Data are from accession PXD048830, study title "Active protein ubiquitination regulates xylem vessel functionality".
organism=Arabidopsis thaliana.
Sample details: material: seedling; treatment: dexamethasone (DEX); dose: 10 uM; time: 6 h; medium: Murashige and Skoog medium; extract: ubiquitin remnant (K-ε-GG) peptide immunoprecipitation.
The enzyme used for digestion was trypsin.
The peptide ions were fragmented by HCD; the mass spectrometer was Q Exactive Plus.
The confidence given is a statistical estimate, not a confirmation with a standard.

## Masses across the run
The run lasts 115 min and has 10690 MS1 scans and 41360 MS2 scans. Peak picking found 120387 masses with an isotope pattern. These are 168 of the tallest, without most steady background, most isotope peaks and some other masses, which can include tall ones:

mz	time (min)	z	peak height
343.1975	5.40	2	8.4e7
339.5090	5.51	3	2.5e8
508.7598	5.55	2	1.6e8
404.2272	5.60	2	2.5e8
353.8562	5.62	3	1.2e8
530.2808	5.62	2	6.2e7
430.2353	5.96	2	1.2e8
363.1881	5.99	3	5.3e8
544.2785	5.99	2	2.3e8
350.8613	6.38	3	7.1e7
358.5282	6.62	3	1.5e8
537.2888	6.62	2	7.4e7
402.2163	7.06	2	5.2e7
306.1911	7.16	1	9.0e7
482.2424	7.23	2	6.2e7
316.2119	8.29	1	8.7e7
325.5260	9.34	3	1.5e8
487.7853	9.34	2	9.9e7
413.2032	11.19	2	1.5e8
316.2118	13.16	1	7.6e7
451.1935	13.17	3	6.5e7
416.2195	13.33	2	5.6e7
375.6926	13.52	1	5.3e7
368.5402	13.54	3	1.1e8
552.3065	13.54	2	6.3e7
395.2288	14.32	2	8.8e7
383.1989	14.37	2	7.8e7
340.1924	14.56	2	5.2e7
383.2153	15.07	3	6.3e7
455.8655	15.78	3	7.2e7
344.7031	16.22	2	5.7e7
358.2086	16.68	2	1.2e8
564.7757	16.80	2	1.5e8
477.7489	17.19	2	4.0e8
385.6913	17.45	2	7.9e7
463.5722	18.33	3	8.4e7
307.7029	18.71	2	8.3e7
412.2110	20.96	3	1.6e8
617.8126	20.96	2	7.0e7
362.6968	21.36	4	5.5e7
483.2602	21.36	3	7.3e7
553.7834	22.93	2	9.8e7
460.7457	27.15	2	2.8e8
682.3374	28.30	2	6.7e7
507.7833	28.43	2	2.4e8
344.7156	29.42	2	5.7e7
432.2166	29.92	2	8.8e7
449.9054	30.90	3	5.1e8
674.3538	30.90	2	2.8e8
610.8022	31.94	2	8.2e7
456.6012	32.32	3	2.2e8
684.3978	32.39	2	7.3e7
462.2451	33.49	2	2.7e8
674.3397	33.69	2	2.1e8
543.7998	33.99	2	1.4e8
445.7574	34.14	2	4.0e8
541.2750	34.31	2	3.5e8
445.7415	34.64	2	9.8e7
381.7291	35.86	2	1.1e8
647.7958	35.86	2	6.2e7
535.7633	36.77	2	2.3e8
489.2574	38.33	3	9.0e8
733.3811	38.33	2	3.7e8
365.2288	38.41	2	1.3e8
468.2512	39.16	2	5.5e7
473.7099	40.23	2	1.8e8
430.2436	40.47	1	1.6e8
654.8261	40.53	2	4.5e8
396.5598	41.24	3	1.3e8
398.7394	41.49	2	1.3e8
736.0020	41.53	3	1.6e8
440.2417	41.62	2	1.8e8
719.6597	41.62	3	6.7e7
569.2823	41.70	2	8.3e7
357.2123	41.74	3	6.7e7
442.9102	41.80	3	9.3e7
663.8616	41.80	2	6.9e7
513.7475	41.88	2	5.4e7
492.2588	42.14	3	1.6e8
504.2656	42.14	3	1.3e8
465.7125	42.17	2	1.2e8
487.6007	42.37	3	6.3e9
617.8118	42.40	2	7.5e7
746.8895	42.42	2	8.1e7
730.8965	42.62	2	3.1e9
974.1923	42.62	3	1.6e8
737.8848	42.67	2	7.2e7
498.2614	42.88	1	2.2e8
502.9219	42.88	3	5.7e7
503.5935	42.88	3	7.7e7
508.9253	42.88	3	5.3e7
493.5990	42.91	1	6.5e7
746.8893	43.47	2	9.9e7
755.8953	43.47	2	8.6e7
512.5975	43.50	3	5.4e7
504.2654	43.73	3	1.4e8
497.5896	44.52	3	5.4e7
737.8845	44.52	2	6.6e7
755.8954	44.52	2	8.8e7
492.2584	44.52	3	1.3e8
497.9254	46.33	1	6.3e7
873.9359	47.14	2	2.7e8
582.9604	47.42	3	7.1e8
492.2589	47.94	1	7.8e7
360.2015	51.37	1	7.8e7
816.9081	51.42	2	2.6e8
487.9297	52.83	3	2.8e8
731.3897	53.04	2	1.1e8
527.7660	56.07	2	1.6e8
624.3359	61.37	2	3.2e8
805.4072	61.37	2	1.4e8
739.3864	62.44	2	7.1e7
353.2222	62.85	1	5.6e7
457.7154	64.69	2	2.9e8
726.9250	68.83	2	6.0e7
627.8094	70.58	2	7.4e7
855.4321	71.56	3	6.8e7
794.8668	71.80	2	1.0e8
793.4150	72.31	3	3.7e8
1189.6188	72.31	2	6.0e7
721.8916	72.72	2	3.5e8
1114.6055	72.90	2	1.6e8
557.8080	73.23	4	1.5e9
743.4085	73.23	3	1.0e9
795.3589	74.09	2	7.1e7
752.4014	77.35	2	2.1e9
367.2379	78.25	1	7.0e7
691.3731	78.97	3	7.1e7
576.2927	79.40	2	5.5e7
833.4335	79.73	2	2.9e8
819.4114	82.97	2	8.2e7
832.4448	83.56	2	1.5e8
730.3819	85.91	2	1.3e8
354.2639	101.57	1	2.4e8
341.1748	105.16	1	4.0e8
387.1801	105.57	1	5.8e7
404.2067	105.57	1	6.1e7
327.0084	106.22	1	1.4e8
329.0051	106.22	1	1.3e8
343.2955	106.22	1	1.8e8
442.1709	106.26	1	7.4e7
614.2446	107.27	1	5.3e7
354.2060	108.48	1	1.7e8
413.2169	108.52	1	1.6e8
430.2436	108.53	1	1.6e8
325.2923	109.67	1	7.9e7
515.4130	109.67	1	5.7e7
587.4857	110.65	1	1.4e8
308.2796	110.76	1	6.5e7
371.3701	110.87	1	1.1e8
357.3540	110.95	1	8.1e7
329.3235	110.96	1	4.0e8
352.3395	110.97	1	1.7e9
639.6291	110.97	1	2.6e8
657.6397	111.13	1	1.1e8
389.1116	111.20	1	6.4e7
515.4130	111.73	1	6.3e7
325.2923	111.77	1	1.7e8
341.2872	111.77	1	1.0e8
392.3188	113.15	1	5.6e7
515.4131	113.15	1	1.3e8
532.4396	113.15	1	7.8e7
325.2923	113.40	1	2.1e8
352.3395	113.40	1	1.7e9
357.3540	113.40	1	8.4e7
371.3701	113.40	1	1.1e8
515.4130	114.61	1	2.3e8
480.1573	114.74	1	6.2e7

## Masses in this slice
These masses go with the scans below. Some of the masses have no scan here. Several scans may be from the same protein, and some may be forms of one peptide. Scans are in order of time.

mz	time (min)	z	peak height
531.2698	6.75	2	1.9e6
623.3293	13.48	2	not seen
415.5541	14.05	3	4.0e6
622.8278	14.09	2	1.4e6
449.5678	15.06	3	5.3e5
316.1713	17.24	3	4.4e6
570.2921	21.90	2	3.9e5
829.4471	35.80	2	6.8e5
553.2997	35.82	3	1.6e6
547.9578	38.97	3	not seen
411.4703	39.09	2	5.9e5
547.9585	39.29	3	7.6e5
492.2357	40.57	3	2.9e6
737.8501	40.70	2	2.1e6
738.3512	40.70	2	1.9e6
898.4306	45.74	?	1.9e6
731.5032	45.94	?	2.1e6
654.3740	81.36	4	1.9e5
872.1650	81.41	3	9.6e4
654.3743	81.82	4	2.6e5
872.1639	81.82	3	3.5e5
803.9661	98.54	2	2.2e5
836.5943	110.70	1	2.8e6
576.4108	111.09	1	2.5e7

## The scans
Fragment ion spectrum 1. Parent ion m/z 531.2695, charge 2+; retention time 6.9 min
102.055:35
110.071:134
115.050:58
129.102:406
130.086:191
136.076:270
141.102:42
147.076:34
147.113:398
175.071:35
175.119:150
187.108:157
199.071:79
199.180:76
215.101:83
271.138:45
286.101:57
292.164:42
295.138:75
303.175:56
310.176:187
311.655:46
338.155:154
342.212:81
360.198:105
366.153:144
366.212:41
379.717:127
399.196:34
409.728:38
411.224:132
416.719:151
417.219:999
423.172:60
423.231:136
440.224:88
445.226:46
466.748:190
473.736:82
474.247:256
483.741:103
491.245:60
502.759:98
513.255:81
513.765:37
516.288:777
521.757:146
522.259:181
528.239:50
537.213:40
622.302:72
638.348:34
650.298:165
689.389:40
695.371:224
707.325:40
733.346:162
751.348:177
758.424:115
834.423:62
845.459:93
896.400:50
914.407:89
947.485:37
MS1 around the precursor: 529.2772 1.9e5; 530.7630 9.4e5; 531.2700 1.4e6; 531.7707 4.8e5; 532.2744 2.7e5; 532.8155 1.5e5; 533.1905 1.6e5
Fragment annotation: y1 +R 175.12, y3 +GA 303.18, y4 +G 360.20, y5 +G 417.22, y6 +V 516.29, y7 +K(+114.04) 758.42, y7^2 379.72, y8 +S 845.46, y8^2 423.23, y9^2 +S 466.75, b2-H2O 199.07, b3-H2O 286.10, b4-H2O 528.24, a1 102.06, precursor-H2O^2 522.26, VGGG internal 271.14
Possible sequences: {"(+42.01)-SSSK(+114.04)VGGGAR": 0.99}
From: At1g29350/F15D2_27 (Q8W0Z3)

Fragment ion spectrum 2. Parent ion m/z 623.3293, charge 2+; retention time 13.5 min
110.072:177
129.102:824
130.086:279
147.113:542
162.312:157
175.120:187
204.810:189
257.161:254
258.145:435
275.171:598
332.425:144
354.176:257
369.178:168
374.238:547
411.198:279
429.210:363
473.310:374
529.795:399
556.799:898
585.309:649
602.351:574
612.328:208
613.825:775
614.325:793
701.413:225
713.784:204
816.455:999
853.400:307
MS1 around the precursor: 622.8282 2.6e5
Fragment annotation: y1 +K 147.11, y2 +Q 275.17, y3 +V 374.24, y4 +V 473.31, y5 +E 602.35, y6 +V 701.41, y7 +D 816.46, y8^2 +K(+114.04) 529.80, b3 +EGK(+114.04) 429.21, y1-H2O 129.10, y1-NH3 130.09, y2-H2O 257.16, y2-NH3 258.15, b3-H2O 411.20, b7-H2O 853.40, precursor-H2O^2 613.83, precursor-NH3^2 614.33
Possible sequences: {"EGK(+114.04)DVEVVQK selected as M+1": 0.99}
From: Phosphoinositide phospholipase C 2 (PLC2, Q39033)

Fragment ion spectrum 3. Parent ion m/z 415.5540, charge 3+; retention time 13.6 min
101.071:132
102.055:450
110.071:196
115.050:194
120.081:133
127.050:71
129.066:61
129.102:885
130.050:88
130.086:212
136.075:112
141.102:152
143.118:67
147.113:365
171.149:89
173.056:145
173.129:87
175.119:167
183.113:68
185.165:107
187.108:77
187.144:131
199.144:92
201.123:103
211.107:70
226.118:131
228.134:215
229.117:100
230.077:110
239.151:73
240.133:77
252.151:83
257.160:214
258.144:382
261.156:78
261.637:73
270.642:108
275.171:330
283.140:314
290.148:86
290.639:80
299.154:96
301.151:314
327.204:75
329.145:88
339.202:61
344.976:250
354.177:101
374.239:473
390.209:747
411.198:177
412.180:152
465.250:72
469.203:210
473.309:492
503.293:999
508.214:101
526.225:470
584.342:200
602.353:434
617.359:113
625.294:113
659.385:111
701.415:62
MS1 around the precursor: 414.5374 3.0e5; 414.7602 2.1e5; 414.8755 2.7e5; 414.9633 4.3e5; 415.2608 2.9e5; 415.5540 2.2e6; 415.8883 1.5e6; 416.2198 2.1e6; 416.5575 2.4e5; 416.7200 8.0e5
Fragment annotation: y1 +K 147.11, y2 +Q 275.17, y3 +V 374.24, y4 +V 473.31, y5 +E 602.35, y6 +V 701.42, y1-H2O 129.10, y1-NH3 130.09, y2-H2O 257.16, y2-NH3 258.14, y5-H2O 584.34, b3-H2O 411.20, b3-NH3 412.18, b4-H2O 526.23, b5-H2O 625.29, a1 102.06, VVQ internal 327.20, Q immonium 101.07
Possible sequences: {"EGK(+114.04)DVEVVQK": 0.99}
From: Phosphoinositide phospholipase C 2 (PLC2, Q39033)

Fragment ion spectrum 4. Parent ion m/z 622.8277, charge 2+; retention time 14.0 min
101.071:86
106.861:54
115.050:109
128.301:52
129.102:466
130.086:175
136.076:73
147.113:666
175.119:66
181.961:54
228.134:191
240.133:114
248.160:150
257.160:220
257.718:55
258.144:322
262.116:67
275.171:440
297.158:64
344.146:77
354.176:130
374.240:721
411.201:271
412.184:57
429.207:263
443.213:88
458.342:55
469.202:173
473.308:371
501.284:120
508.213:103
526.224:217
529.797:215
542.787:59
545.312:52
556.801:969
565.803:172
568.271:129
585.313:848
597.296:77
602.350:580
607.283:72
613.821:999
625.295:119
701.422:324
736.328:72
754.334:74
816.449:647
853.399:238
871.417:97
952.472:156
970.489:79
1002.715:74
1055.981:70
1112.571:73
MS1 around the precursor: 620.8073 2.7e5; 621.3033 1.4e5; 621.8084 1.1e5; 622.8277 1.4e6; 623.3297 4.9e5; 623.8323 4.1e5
The same neutral mass as scan 3, at another charge and at about the same time. Recurring here: scan 3's y1, y2, y3, y4, y5 and y6.
Fragment annotation: y1 +K 147.11, y2 +Q 275.17, y3 +V 374.24, y4 +V 473.31, y5 +E 602.35, y6 +V 701.42, y7 +D 816.45, y8^2 +K(+114.04) 529.80, b3 +EGK(+114.04) 429.21, b7 871.42, b8 +V 970.49, y1-H2O 129.10, y1-NH3 130.09, y2-H2O 257.16, y2-NH3 258.14, b3-H2O 411.20, b3-NH3 412.18, b4-H2O 526.22, b5-H2O 625.30, b6-H2O 754.33, b7-H2O 853.40, b8-H2O 952.47, precursor-H2O^2 613.82, VQ internal 228.13, DVE internal 344.15, DVEV internal 443.21, Q immonium 101.07
Possible sequences: {"EGK(+114.04)DVEVVQK": 0.99}
From: Phosphoinositide phospholipase C 2 (PLC2, Q39033)

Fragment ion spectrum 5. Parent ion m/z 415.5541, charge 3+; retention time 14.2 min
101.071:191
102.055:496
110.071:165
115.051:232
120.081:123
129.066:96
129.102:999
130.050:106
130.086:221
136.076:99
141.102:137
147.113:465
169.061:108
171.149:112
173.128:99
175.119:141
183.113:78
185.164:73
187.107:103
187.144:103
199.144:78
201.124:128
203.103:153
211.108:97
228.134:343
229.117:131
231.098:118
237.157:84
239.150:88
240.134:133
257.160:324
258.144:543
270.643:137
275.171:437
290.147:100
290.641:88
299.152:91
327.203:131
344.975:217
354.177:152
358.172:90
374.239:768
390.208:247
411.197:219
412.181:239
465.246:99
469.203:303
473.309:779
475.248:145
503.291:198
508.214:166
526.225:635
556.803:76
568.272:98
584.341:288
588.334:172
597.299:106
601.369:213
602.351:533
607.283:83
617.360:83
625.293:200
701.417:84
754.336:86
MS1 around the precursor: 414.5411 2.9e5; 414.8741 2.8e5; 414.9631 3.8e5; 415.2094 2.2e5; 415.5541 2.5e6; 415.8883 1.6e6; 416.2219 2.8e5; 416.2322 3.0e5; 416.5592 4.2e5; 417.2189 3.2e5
Same precursor as scan 3. Shared peaks include scan 3's y1, y2, y3, y4, y5 and y6.
Fragment annotation: y1 +K 147.11, y2 +Q 275.17, y3 +V 374.24, y4 +V 473.31, y4^2 237.16, y5 +E 602.35, y6 +V 701.42, y1-H2O 129.10, y1-NH3 130.09, y2-H2O 257.16, y2-NH3 258.14, y5-H2O 584.34, b2-H2O 169.06, b3-H2O 411.20, b3-NH3 412.18, b4-H2O 526.23, b5-H2O 625.29, b6-H2O 754.34, a1 102.06, VV-CO internal 171.15, VV internal 199.14, VE-CO internal 201.12, VE-H2O internal 211.11, VQ internal 228.13, VE internal 229.12, VVQ internal 327.20, K(+114.04)D internal 358.17, Q immonium 101.07
Possible sequences: {"EGK(+114.04)DVEVVQK": 0.99}
From: Phosphoinositide phospholipase C 2 (PLC2, Q39033)

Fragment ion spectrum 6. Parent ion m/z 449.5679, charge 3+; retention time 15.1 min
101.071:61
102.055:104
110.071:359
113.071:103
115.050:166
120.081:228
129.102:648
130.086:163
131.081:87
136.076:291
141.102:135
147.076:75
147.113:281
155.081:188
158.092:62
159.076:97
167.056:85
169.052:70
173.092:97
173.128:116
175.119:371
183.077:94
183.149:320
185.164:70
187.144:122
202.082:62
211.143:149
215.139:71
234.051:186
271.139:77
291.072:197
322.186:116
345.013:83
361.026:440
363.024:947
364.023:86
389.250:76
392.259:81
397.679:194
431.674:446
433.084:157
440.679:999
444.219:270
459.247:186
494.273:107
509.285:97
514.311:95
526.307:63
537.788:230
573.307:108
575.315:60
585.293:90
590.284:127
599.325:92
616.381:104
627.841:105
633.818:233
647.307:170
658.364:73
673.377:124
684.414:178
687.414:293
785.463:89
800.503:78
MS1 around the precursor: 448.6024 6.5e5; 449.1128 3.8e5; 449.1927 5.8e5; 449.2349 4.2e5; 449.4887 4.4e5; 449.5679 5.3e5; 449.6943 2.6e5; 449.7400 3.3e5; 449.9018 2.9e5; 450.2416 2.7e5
Fragment annotation: y1 +K 147.11, y3 +K(+114.04)H 526.31, y4 +F 673.38, y7^2 +SNI 494.27, y8^2 +S 537.79, y9^2 +A 573.31, y1-H2O 129.10, y1-NH3 130.09, y3-NH3 509.29, b2-H2O 183.08, a1 102.06, a2 173.09, H immonium 110.07, F immonium 120.08
Possible sequences: {"EAASSNIFK(+114.04)HK selected as M+1": 0.90}
From: Vesicle-fusing ATPase (NSF, Q9M0Y8)

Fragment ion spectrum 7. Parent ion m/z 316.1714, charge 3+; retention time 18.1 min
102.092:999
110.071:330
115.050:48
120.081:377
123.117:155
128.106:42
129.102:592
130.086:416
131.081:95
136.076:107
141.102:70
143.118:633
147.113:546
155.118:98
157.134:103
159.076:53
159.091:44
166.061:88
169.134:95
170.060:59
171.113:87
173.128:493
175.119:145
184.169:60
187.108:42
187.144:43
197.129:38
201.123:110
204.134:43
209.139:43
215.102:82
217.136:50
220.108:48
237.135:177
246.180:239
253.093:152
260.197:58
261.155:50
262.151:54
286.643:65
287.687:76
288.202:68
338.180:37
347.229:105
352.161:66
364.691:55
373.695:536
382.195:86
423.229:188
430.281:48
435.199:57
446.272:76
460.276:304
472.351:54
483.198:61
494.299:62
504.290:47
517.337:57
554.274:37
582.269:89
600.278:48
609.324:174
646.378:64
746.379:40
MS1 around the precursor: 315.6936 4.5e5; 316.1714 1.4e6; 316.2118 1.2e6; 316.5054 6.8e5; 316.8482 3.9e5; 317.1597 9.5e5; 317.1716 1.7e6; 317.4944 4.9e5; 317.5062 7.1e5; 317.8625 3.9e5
Fragment annotation: y1 +K 147.11, y2 +V 246.18, y3 +T 347.23, y4 +F 494.30, y5 +D 609.32, y6 +H 746.38, y6^2 373.70, y7^2 +V 423.23, b2 +TV 201.12, b3 +H 338.18, b5 +DF 600.28, y1-H2O 129.10, y1-NH3 130.09, y6-H2O^2 364.69, b4-H2O 435.20, b5-H2O 582.27, a2 173.13, VH-CO internal 209.14, VH internal 237.14, HD internal 253.09, VHD internal 352.16, H immonium 110.07, F immonium 120.08
Possible sequences: {"TVHDFTVK": 0.99}
From: Phospholipid hydroperoxide glutathione peroxidase 1, chloroplastic (GPX1, P52032)

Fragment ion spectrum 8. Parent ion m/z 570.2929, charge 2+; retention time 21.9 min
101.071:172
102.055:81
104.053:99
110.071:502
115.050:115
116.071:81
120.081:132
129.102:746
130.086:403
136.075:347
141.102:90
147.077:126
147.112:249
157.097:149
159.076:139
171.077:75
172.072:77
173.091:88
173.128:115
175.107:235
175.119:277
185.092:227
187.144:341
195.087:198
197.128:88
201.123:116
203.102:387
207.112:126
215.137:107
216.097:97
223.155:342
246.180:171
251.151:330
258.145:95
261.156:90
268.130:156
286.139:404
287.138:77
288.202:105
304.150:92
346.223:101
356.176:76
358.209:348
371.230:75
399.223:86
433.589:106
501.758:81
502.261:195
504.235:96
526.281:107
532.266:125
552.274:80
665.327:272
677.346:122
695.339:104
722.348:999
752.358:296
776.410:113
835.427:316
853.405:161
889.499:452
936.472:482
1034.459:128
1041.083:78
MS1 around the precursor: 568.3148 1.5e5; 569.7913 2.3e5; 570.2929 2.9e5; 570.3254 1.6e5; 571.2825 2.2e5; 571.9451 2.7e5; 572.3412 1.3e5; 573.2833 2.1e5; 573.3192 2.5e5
Fragment annotation: y1 +K 147.11, y6 835.43, y7 +T 936.47, b2 +TT 203.10, b3 +T 304.15, y1-H2O 129.10, y1-NH3 130.09, b2-H2O 185.09, b3-H2O 286.14, a2 175.11, E immonium 102.06, M immonium 104.05
Possible sequences: {"TTTM(+15.99)K(+114.04)IEGK selected as M+1": 0.25}
From: Lipoxygenase (AXX17_At3g24100, A0A178VK39), if the peptide is right

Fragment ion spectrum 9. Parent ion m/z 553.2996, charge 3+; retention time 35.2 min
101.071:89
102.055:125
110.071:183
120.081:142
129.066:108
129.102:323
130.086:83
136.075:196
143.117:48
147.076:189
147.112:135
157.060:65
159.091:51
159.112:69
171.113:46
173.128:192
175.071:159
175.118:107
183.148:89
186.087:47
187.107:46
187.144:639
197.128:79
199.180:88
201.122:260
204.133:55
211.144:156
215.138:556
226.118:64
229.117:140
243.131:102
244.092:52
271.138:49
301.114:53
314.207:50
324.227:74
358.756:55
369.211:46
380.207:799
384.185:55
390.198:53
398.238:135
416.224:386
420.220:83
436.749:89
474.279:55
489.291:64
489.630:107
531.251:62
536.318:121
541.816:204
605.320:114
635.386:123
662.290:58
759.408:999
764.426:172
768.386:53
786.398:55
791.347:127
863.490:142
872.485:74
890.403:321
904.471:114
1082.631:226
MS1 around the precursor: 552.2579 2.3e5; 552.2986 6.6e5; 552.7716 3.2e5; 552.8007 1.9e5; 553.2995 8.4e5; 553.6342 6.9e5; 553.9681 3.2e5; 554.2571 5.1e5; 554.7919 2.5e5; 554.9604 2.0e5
Fragment annotation: y1 +R 175.12, y4 +SGT 420.22, y6 +PK(+114.04) 759.41, y6^2 380.21, y7 +I 872.49, y7^2 436.75, y9 +PL 1082.63, y9^2 541.82, b2 +SS 175.07, b9 786.40, b2-H2O 157.06, b3-H2O 244.09, b4-H2O 301.11, b9-H2O 768.39, a2 147.08, PLI internal 324.23, SAPL internal 369.21
Possible sequences: {"SSSGVSAPLIPK(+114.04)SGTR": 0.90}
From: Copper transporter 5 (COPT5, Q93VM8)

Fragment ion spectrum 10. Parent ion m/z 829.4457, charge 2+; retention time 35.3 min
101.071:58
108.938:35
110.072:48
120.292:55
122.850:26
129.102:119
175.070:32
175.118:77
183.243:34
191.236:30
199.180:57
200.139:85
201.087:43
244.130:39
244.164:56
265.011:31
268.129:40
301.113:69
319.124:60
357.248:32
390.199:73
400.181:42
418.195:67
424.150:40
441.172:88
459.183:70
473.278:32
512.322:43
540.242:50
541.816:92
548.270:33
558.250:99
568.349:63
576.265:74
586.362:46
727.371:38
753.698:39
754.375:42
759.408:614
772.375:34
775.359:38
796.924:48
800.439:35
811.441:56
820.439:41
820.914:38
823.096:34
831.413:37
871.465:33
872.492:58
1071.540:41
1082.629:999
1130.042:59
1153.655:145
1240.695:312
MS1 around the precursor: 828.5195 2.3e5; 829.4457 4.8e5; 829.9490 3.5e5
The same neutral mass as scan 9, at another charge and at about the same time. Shared peaks include scan 9's b2, y1, y6, y7, y9 and y9^2.
Fragment annotation: y1 +R 175.12, y6 759.41, y7 +I 872.49, y9 +PL 1082.63, y9^2 541.82, y10 +A 1153.66, y11 +S 1240.70, b2 +SS 175.07, b4 +SG 319.12, b5 +V 418.20, b7 +SA 576.27, b4-H2O 301.11, b5-H2O 400.18, b7-H2O 558.25, a5 390.20, a7 548.27, precursor-H2O^2 820.44, SGV internal 244.13
Possible sequences: {"SSSGVSAPLIPK(+114.04)SGTR": 0.99}
From: Copper transporter 5 (COPT5, Q93VM8)

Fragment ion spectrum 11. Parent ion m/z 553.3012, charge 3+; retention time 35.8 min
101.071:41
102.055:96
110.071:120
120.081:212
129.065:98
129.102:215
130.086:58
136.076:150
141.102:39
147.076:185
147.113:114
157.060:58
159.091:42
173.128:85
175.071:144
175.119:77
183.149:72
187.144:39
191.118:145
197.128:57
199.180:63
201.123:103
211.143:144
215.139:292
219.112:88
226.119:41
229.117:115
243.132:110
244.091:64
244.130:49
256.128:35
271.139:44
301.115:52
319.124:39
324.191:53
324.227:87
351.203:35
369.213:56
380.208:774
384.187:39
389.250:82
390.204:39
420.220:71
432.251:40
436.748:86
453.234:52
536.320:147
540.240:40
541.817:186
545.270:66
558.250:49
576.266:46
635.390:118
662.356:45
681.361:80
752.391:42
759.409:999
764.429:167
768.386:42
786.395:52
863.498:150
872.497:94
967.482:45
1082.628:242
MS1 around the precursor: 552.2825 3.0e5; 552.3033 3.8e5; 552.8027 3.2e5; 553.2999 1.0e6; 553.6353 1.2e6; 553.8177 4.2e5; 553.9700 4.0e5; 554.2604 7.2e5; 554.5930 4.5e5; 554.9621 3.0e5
The same precursor as scan 9. The peaks in common include scan 9's y1, y4, y6, y6^2, y7, y7^2, y9 and y9^2.
Fragment annotation: y1 +R 175.12, y4 +SGT 420.22, y5 +K(+114.04) 662.36, y6 +P 759.41, y6^2 380.21, y7 +I 872.50, y7^2 436.75, y9 +PL 1082.63, y9^2 541.82, b2 +SS 175.07, b4 +SG 319.12, b7 +VSA 576.27, b9 +PL 786.40, b2-H2O 157.06, b3-H2O 244.09, b4-H2O 301.12, b7-H2O 558.25, b9-H2O 768.39, a2 147.08, PL-CO internal 183.15, PL internal 211.14, SGV-H2O internal 226.12, SGV internal 244.13, SAP internal 256.13, PLI internal 324.23, SAPL internal 369.21
Possible sequences: {"SSSGVSAPLIPK(+114.04)SGTR": 0.99}
From: Copper transporter 5 (COPT5, Q93VM8)

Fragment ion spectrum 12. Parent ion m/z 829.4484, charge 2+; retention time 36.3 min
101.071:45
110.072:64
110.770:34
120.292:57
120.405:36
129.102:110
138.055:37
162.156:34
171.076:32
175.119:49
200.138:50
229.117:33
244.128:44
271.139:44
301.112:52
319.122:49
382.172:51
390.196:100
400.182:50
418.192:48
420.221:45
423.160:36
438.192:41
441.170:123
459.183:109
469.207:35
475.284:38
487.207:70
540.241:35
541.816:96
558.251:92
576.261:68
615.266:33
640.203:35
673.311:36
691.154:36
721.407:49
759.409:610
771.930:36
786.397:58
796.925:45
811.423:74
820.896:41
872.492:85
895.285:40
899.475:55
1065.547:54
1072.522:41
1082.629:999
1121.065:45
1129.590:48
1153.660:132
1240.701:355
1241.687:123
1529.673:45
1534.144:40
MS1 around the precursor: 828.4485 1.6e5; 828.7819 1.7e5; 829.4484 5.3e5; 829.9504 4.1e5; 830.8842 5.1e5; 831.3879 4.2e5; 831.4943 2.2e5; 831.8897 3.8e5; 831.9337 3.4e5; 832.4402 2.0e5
The same neutral mass as scan 11, in a different charge state. Shared peaks include scan 11's b7, b9, y1, y4, y6, y7, y9 and y9^2.
Fragment annotation: y1 +R 175.12, y4 +SGT 420.22, y6 +PK(+114.04) 759.41, y7 +I 872.49, y9 +PL 1082.63, y9^2 541.82, y10 +A 1153.66, y11 +S 1240.70, b4 319.12, b5 +V 418.19, b7 +SA 576.26, b8 +P 673.31, b9 +L 786.40, b10 +I 899.48, b4-H2O 301.11, b5-H2O 400.18, b6-H2O 487.21, b7-H2O 558.25, a5 390.20, SGV internal 244.13
Possible sequences: {"SSSGVSAPLIPK(+114.04)SGTR": 0.99}
From: Copper transporter 5 (COPT5, Q93VM8)

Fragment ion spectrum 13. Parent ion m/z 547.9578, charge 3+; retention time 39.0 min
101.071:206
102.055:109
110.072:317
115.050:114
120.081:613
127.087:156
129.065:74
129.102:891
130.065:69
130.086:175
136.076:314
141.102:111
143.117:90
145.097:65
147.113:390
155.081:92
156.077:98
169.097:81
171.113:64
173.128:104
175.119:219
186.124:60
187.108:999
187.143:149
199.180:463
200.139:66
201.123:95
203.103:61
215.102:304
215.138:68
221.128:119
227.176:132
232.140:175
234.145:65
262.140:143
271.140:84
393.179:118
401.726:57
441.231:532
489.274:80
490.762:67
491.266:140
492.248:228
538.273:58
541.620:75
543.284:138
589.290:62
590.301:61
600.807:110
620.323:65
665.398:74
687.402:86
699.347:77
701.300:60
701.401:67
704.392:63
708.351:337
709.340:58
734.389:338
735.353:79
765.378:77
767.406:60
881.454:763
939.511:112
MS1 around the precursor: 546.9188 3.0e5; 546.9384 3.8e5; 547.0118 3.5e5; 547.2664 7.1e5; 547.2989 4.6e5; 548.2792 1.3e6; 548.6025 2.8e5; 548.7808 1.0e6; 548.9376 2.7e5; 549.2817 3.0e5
Fragment annotation: y1 +K 147.11, y2 +S 234.15, y5 +EVK(+114.04) 704.39, y8^2 +PFH 543.28, y9^2 +D 600.81, y11^2 +SQ 708.35, b2 +LL 227.18, y1-H2O 129.10, y1-NH3 130.09, y11-H2O^2 699.35, a2 199.18, Q immonium 101.07, E immonium 102.06, H immonium 110.07, F immonium 120.08
Possible sequences: {"LLSQDPFHEVK(+114.04)SK": 0.80}
From: At1g29350/F15D2_27 (Q8W0Z3), if the peptide is right

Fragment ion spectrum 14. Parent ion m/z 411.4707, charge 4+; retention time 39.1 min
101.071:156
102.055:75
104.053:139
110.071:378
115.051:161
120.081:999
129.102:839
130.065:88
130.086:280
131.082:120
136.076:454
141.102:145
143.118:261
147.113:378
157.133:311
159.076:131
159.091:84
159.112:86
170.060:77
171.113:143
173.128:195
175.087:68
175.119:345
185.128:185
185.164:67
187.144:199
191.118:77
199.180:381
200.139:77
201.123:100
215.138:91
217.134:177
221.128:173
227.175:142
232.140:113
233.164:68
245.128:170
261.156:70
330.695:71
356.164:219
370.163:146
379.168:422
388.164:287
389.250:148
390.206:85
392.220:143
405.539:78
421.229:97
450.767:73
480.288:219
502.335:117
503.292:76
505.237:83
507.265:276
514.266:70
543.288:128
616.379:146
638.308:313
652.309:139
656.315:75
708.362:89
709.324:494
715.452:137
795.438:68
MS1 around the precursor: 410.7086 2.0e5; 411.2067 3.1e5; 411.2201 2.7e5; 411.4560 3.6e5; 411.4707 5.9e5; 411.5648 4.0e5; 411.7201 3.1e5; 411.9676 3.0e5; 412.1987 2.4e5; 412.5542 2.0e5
Fragment annotation: y1 +K 147.11, y6^2 421.23, y8^2 +PF 543.29, b2 +LL 227.18, y1-H2O 129.10, y1-NH3 130.09, y10-NH3^2 656.32, a2 199.18, Q immonium 101.07, E immonium 102.06, H immonium 110.07, F immonium 120.08
Possible sequences: {"LLSQDPFHEVK(+114.04)SK selected as M+1": 0.45}
From: At1g29350/F15D2_27 (Q8W0Z3), if the peptide is right

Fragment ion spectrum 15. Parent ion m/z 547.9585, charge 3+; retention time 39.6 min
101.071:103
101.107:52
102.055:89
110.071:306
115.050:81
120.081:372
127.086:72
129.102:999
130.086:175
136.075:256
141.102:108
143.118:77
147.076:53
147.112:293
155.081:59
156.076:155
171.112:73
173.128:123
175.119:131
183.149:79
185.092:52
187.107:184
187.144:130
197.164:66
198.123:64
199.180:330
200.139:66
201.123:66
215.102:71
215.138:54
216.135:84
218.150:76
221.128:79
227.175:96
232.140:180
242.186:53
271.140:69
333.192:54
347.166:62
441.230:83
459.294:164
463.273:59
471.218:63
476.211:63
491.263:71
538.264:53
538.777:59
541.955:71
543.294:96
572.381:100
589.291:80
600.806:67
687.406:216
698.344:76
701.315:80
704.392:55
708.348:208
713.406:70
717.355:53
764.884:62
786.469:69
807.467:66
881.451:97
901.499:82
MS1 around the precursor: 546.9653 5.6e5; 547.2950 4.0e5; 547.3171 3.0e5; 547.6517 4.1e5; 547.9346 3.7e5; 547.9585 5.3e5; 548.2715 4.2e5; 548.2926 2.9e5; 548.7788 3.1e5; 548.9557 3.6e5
Fragment annotation: y1 +K 147.11, y5 704.39, y8^2 +PFH 543.29, y9^2 +D 600.81, y11^2 +SQ 708.35, y12^2 +L 764.88, b2 +LL 227.18, y1-H2O 129.10, y1-NH3 130.09, y2-H2O 216.14, a2 199.18, precursor-H2O^3 541.96, Q immonium 101.07, K immonium 101.11, E immonium 102.06, H immonium 110.07, F immonium 120.08
Possible sequences: {"LLSQDPFHEVK(+114.04)SK": 0.85}
From: At1g29350/F15D2_27 (Q8W0Z3)

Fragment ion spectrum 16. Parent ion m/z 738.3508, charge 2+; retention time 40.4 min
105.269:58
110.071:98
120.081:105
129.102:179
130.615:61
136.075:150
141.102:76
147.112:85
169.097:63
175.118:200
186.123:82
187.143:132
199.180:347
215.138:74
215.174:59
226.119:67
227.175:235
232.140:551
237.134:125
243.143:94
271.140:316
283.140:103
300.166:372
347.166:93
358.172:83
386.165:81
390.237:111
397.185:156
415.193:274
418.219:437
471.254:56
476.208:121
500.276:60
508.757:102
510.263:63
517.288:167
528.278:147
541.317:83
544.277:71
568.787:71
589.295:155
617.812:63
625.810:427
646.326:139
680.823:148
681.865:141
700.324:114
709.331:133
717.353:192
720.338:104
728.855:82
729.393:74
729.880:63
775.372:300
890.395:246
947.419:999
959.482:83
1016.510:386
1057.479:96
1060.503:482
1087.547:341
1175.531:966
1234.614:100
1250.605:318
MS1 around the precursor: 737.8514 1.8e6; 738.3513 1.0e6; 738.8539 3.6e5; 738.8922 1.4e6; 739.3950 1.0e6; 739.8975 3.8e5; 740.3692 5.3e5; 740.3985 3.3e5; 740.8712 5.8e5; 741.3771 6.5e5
Fragment annotation: y1 +R 175.12, y2 +G 232.14, y3 +W 418.22, y4 +V 517.29, y5 +E 646.33, y6 +E 775.37, y7 +D 890.40, y8 +G 947.42, y9 +L 1060.50, y10 +D 1175.53, y11^2 +K(+114.04) 709.33, b2 +GK(+114.04) 300.17, b3 +D 415.19, b4 +L 528.28, b6 +GD 700.32, b9 +EEV 1057.48, b2-NH3 283.14, b3-H2O 397.19, b4-H2O 510.26, K(+114.04)D internal 358.17, K(+114.04)DL internal 471.25
Possible sequences: {"GK(+114.04)DLGDEEVWGR selected as M+1": 0.99}
From: Phosphoinositide phospholipase C 2 (PLC2, Q39033)

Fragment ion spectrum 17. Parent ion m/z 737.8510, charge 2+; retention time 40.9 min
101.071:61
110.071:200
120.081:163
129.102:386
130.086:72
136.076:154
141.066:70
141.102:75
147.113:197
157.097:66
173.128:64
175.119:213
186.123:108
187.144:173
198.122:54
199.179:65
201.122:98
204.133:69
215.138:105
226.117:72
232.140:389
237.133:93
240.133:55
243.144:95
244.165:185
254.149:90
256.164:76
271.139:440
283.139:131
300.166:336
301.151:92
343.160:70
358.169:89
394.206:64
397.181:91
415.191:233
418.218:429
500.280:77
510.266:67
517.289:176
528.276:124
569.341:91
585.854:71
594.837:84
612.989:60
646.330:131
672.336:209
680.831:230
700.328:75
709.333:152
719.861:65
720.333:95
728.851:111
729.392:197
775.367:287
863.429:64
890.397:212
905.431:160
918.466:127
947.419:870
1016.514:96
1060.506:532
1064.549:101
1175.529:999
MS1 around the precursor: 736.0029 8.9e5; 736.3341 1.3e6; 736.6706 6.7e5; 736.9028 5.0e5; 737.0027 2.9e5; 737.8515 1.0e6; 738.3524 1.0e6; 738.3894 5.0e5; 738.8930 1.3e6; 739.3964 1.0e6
Fragment annotation: y1 +R 175.12, y2 +G 232.14, y3 +W 418.22, y4 +V 517.29, y5 +E 646.33, y6 +E 775.37, y7 +D 890.40, y8 +G 947.42, y9 +L 1060.51, y10 +D 1175.53, y11^2 +K(+114.04) 709.33, b2 +GK(+114.04) 300.17, b3 +D 415.19, b4 +L 528.28, b6 +GD 700.33, b2-NH3 283.14, b3-H2O 397.18, b4-H2O 510.27, a4 500.28, precursor-H2O^2 728.85, K(+114.04)D internal 358.17
Possible sequences: {"GK(+114.04)DLGDEEVWGR": 0.99}
From: Phosphoinositide phospholipase C 2 (PLC2, Q39033)

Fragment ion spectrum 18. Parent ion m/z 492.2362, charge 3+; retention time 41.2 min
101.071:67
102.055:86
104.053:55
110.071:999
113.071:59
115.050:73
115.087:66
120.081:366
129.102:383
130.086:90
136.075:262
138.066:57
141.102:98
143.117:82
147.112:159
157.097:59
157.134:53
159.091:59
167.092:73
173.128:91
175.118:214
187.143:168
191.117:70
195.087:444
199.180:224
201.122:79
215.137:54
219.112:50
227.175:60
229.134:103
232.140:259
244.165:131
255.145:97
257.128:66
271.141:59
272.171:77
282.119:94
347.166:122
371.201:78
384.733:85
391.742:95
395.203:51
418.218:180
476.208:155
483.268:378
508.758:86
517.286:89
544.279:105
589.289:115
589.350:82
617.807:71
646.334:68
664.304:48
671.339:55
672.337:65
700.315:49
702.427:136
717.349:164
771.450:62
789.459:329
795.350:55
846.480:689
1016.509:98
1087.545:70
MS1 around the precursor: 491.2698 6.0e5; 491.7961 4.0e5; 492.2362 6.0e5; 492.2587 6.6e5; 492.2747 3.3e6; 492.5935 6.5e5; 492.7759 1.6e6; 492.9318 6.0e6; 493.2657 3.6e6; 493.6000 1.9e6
The same neutral mass as scan 17, at another charge and at about the same time. Shared peaks include scan 17's y1, y2, y3, y4 and y5.
Fragment annotation: y1 +R 175.12, y2 +G 232.14, y3 +W 418.22, y4 +V 517.29, y5 +E 646.33, a2 272.17, E immonium 102.06, W immonium 159.09
Possible sequences: {"GK(+114.04)DLGDEEVWGR": 0.90}
From: Phosphoinositide phospholipase C 2 (PLC2, Q39033)

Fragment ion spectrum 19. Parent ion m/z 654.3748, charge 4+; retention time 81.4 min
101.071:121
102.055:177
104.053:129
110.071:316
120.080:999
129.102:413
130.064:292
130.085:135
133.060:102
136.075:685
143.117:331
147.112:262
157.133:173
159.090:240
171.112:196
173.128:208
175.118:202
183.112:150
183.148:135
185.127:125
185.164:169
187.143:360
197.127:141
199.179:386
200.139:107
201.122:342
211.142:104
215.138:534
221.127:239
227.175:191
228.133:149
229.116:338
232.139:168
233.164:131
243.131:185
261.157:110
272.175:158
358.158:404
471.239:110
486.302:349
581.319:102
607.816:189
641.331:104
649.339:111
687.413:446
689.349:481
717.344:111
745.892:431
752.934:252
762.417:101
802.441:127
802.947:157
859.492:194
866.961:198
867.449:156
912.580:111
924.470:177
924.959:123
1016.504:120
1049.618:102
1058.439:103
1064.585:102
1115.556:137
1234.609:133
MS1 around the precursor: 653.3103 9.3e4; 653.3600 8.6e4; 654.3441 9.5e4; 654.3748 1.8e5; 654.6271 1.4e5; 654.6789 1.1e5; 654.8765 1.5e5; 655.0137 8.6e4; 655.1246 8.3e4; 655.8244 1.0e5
Fragment annotation: y1 +K 147.11, y3 +PK(+114.04) 486.30, y7 912.58, y11^2 687.41, y12^2 +M 752.93, y15^2 +GGV 859.49, b2 +LL 227.18, y1-H2O 129.10, y1-NH3 130.09, a2 199.18, M immonium 104.05, H immonium 110.07
Possible sequences: {"LLGDVTIANGGVMPNIHSLLLPK(+114.04)K": 0.90}
From: Probable histone H2A.2 (At3g20670, Q9LHQ5)

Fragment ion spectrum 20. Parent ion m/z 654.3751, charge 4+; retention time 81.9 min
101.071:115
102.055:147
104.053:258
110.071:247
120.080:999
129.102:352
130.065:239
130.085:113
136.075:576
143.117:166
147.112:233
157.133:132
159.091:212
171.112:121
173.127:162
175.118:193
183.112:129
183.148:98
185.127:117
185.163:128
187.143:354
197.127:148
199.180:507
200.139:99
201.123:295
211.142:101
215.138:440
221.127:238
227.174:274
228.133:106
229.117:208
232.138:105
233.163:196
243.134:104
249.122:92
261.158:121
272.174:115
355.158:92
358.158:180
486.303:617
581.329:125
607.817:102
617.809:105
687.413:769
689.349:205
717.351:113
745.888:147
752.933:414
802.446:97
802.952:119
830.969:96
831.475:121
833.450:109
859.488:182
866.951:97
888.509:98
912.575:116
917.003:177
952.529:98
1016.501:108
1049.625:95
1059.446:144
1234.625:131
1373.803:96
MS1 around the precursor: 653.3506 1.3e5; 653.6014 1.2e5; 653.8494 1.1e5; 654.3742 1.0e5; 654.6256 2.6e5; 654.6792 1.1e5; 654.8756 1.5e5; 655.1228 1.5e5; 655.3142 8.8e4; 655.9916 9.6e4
Same precursor as scan 19. Recurring here: that scan's b2, y1, y3, y7, y11^2, y12^2 and y15^2.
Fragment annotation: y1 +K 147.11, y3 +PK(+114.04) 486.30, y7 912.58, y8 +H 1049.63, y11 +PNI 1373.80, y11^2 687.41, y12^2 +M 752.93, y14^2 +GV 830.97, y15^2 +G 859.49, b2 +LL 227.17, y1-H2O 129.10, y1-NH3 130.09, b6-H2O 581.33, a2 199.18, M immonium 104.05, H immonium 110.07, y14^2 isotope 831.48
Possible sequences: {"LLGDVTIANGGVMPNIHSLLLPK(+114.04)K": 0.90}
From: Probable histone H2A.2 (At3g20670, Q9LHQ5)

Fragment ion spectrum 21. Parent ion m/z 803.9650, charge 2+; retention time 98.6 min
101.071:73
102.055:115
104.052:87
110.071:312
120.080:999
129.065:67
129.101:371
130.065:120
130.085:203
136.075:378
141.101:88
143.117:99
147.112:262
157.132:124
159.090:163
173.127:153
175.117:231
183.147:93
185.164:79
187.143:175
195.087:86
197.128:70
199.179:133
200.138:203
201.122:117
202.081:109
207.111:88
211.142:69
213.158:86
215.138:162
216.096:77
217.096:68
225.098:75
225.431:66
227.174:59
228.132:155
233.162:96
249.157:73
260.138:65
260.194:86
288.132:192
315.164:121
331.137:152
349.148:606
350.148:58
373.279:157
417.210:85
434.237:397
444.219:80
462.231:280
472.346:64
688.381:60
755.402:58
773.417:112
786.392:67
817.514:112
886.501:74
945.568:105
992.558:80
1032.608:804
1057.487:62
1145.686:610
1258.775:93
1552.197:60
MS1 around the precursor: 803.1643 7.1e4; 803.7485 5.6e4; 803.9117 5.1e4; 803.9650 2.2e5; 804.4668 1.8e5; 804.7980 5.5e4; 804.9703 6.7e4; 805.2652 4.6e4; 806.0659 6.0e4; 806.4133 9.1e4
Fragment annotation: y1 +K 147.11, y2 +L 260.19, y3 +L 373.28, y4 +V 472.35, y7 +TLM 817.51, y8 +Q 945.57, y9 +S 1032.61, y10 +I 1145.69, y11 +I 1258.78, b3 +FSN 349.15, b4 +I 462.23, y1-H2O 129.10, y1-NH3 130.09, b2-H2O 217.10, b3-H2O 331.14, b4-H2O 444.22, a2 207.11, a4 434.24, IS-CO internal 173.13, VL-CO internal 185.16, TL-CO internal 187.14, TL-H2O internal 197.13, II-CO internal 199.18, NI-CO internal 200.14, IS internal 201.12, SN internal 202.08, VL internal 213.16, TL internal 215.14, SQ internal 216.10, II internal 227.17, NI internal 228.13, SNI internal 315.16, Q immonium 101.07, M immonium 104.05, F immonium 120.08
Possible sequences: {"FSNIISQTLMVLLK": 0.99}
From: Vesicle-fusing ATPase (NSF, Q9M0Y8)

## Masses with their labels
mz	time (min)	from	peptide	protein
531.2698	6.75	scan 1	(+42.01)-SSSK(+114.04)VGGGAR	At1g29350/F15D2_27 (Q8W0Z3)
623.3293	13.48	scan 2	EGK(+114.04)DVEVVQK selected as M+1	PLC2
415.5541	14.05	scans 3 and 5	EGK(+114.04)DVEVVQK	PLC2
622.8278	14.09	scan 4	EGK(+114.04)DVEVVQK	PLC2
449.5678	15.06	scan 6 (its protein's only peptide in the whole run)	EAASSNIFK(+114.04)HK selected as M+1	NSF (rests on one peptide)
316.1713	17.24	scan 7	TVHDFTVK	GPX1
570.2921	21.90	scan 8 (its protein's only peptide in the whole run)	TTTM(+15.99)K(+114.04)IEGK selected as M+1 (only a guess)	Lipoxygenase (A0A178VK39), if the peptide is right (rests on one peptide)
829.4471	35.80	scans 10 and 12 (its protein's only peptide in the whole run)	SSSGVSAPLIPK(+114.04)SGTR	COPT5 (rests on one peptide)
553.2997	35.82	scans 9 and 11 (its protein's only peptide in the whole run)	SSSGVSAPLIPK(+114.04)SGTR	COPT5 (rests on one peptide)
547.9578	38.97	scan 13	LLSQDPFHEVK(+114.04)SK (uncertain)	At1g29350/F15D2_27 (Q8W0Z3), if the peptide is right
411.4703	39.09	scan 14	LLSQDPFHEVK(+114.04)SK selected as M+1 (only a guess)	At1g29350/F15D2_27 (Q8W0Z3), if the peptide is right
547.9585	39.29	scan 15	LLSQDPFHEVK(+114.04)SK	At1g29350/F15D2_27 (Q8W0Z3)
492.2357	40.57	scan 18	GK(+114.04)DLGDEEVWGR	PLC2
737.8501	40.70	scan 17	GK(+114.04)DLGDEEVWGR	PLC2
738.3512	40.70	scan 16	GK(+114.04)DLGDEEVWGR selected as M+1	PLC2
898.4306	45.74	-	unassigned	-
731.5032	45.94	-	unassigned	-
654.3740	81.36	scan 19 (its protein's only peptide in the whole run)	LLGDVTIANGGVMPNIHSLLLPK(+114.04)K	At3g20670 (rests on one peptide)
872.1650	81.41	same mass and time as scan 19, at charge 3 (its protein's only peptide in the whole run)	LLGDVTIANGGVMPNIHSLLLPK(+114.04)K	At3g20670 (rests on one peptide)
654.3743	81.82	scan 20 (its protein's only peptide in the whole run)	LLGDVTIANGGVMPNIHSLLLPK(+114.04)K	At3g20670 (rests on one peptide)
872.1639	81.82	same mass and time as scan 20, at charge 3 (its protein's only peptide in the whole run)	LLGDVTIANGGVMPNIHSLLLPK(+114.04)K	At3g20670 (rests on one peptide)
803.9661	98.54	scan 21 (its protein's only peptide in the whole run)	FSNIISQTLMVLLK	NSF (rests on one peptide)
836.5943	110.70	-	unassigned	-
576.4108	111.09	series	probably a PEG-type polymer or detergent, in a series 44.026 Da apart in neutral mass	-

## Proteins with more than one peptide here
- Scans 1 and 15: 2 peptides of At1g29350/F15D2_27 (Q8W0Z3). These scans cover residues 2-11 and 57-69 of its 832 residues. Scans 13 and 14 may belong here too.
- Scans 2, 3, 4, 5, 16, 17 and 18: 2 peptides of Phosphoinositide phospholipase C 2 (PLC2, Q39033). These scans cover residues 255-276 of its 581 residues.
- Scans 6 and 21: 2 peptides of Vesicle-fusing ATPase (NSF, Q9M0Y8). These scans cover residues 198-208 and 612-625 of its 742 residues.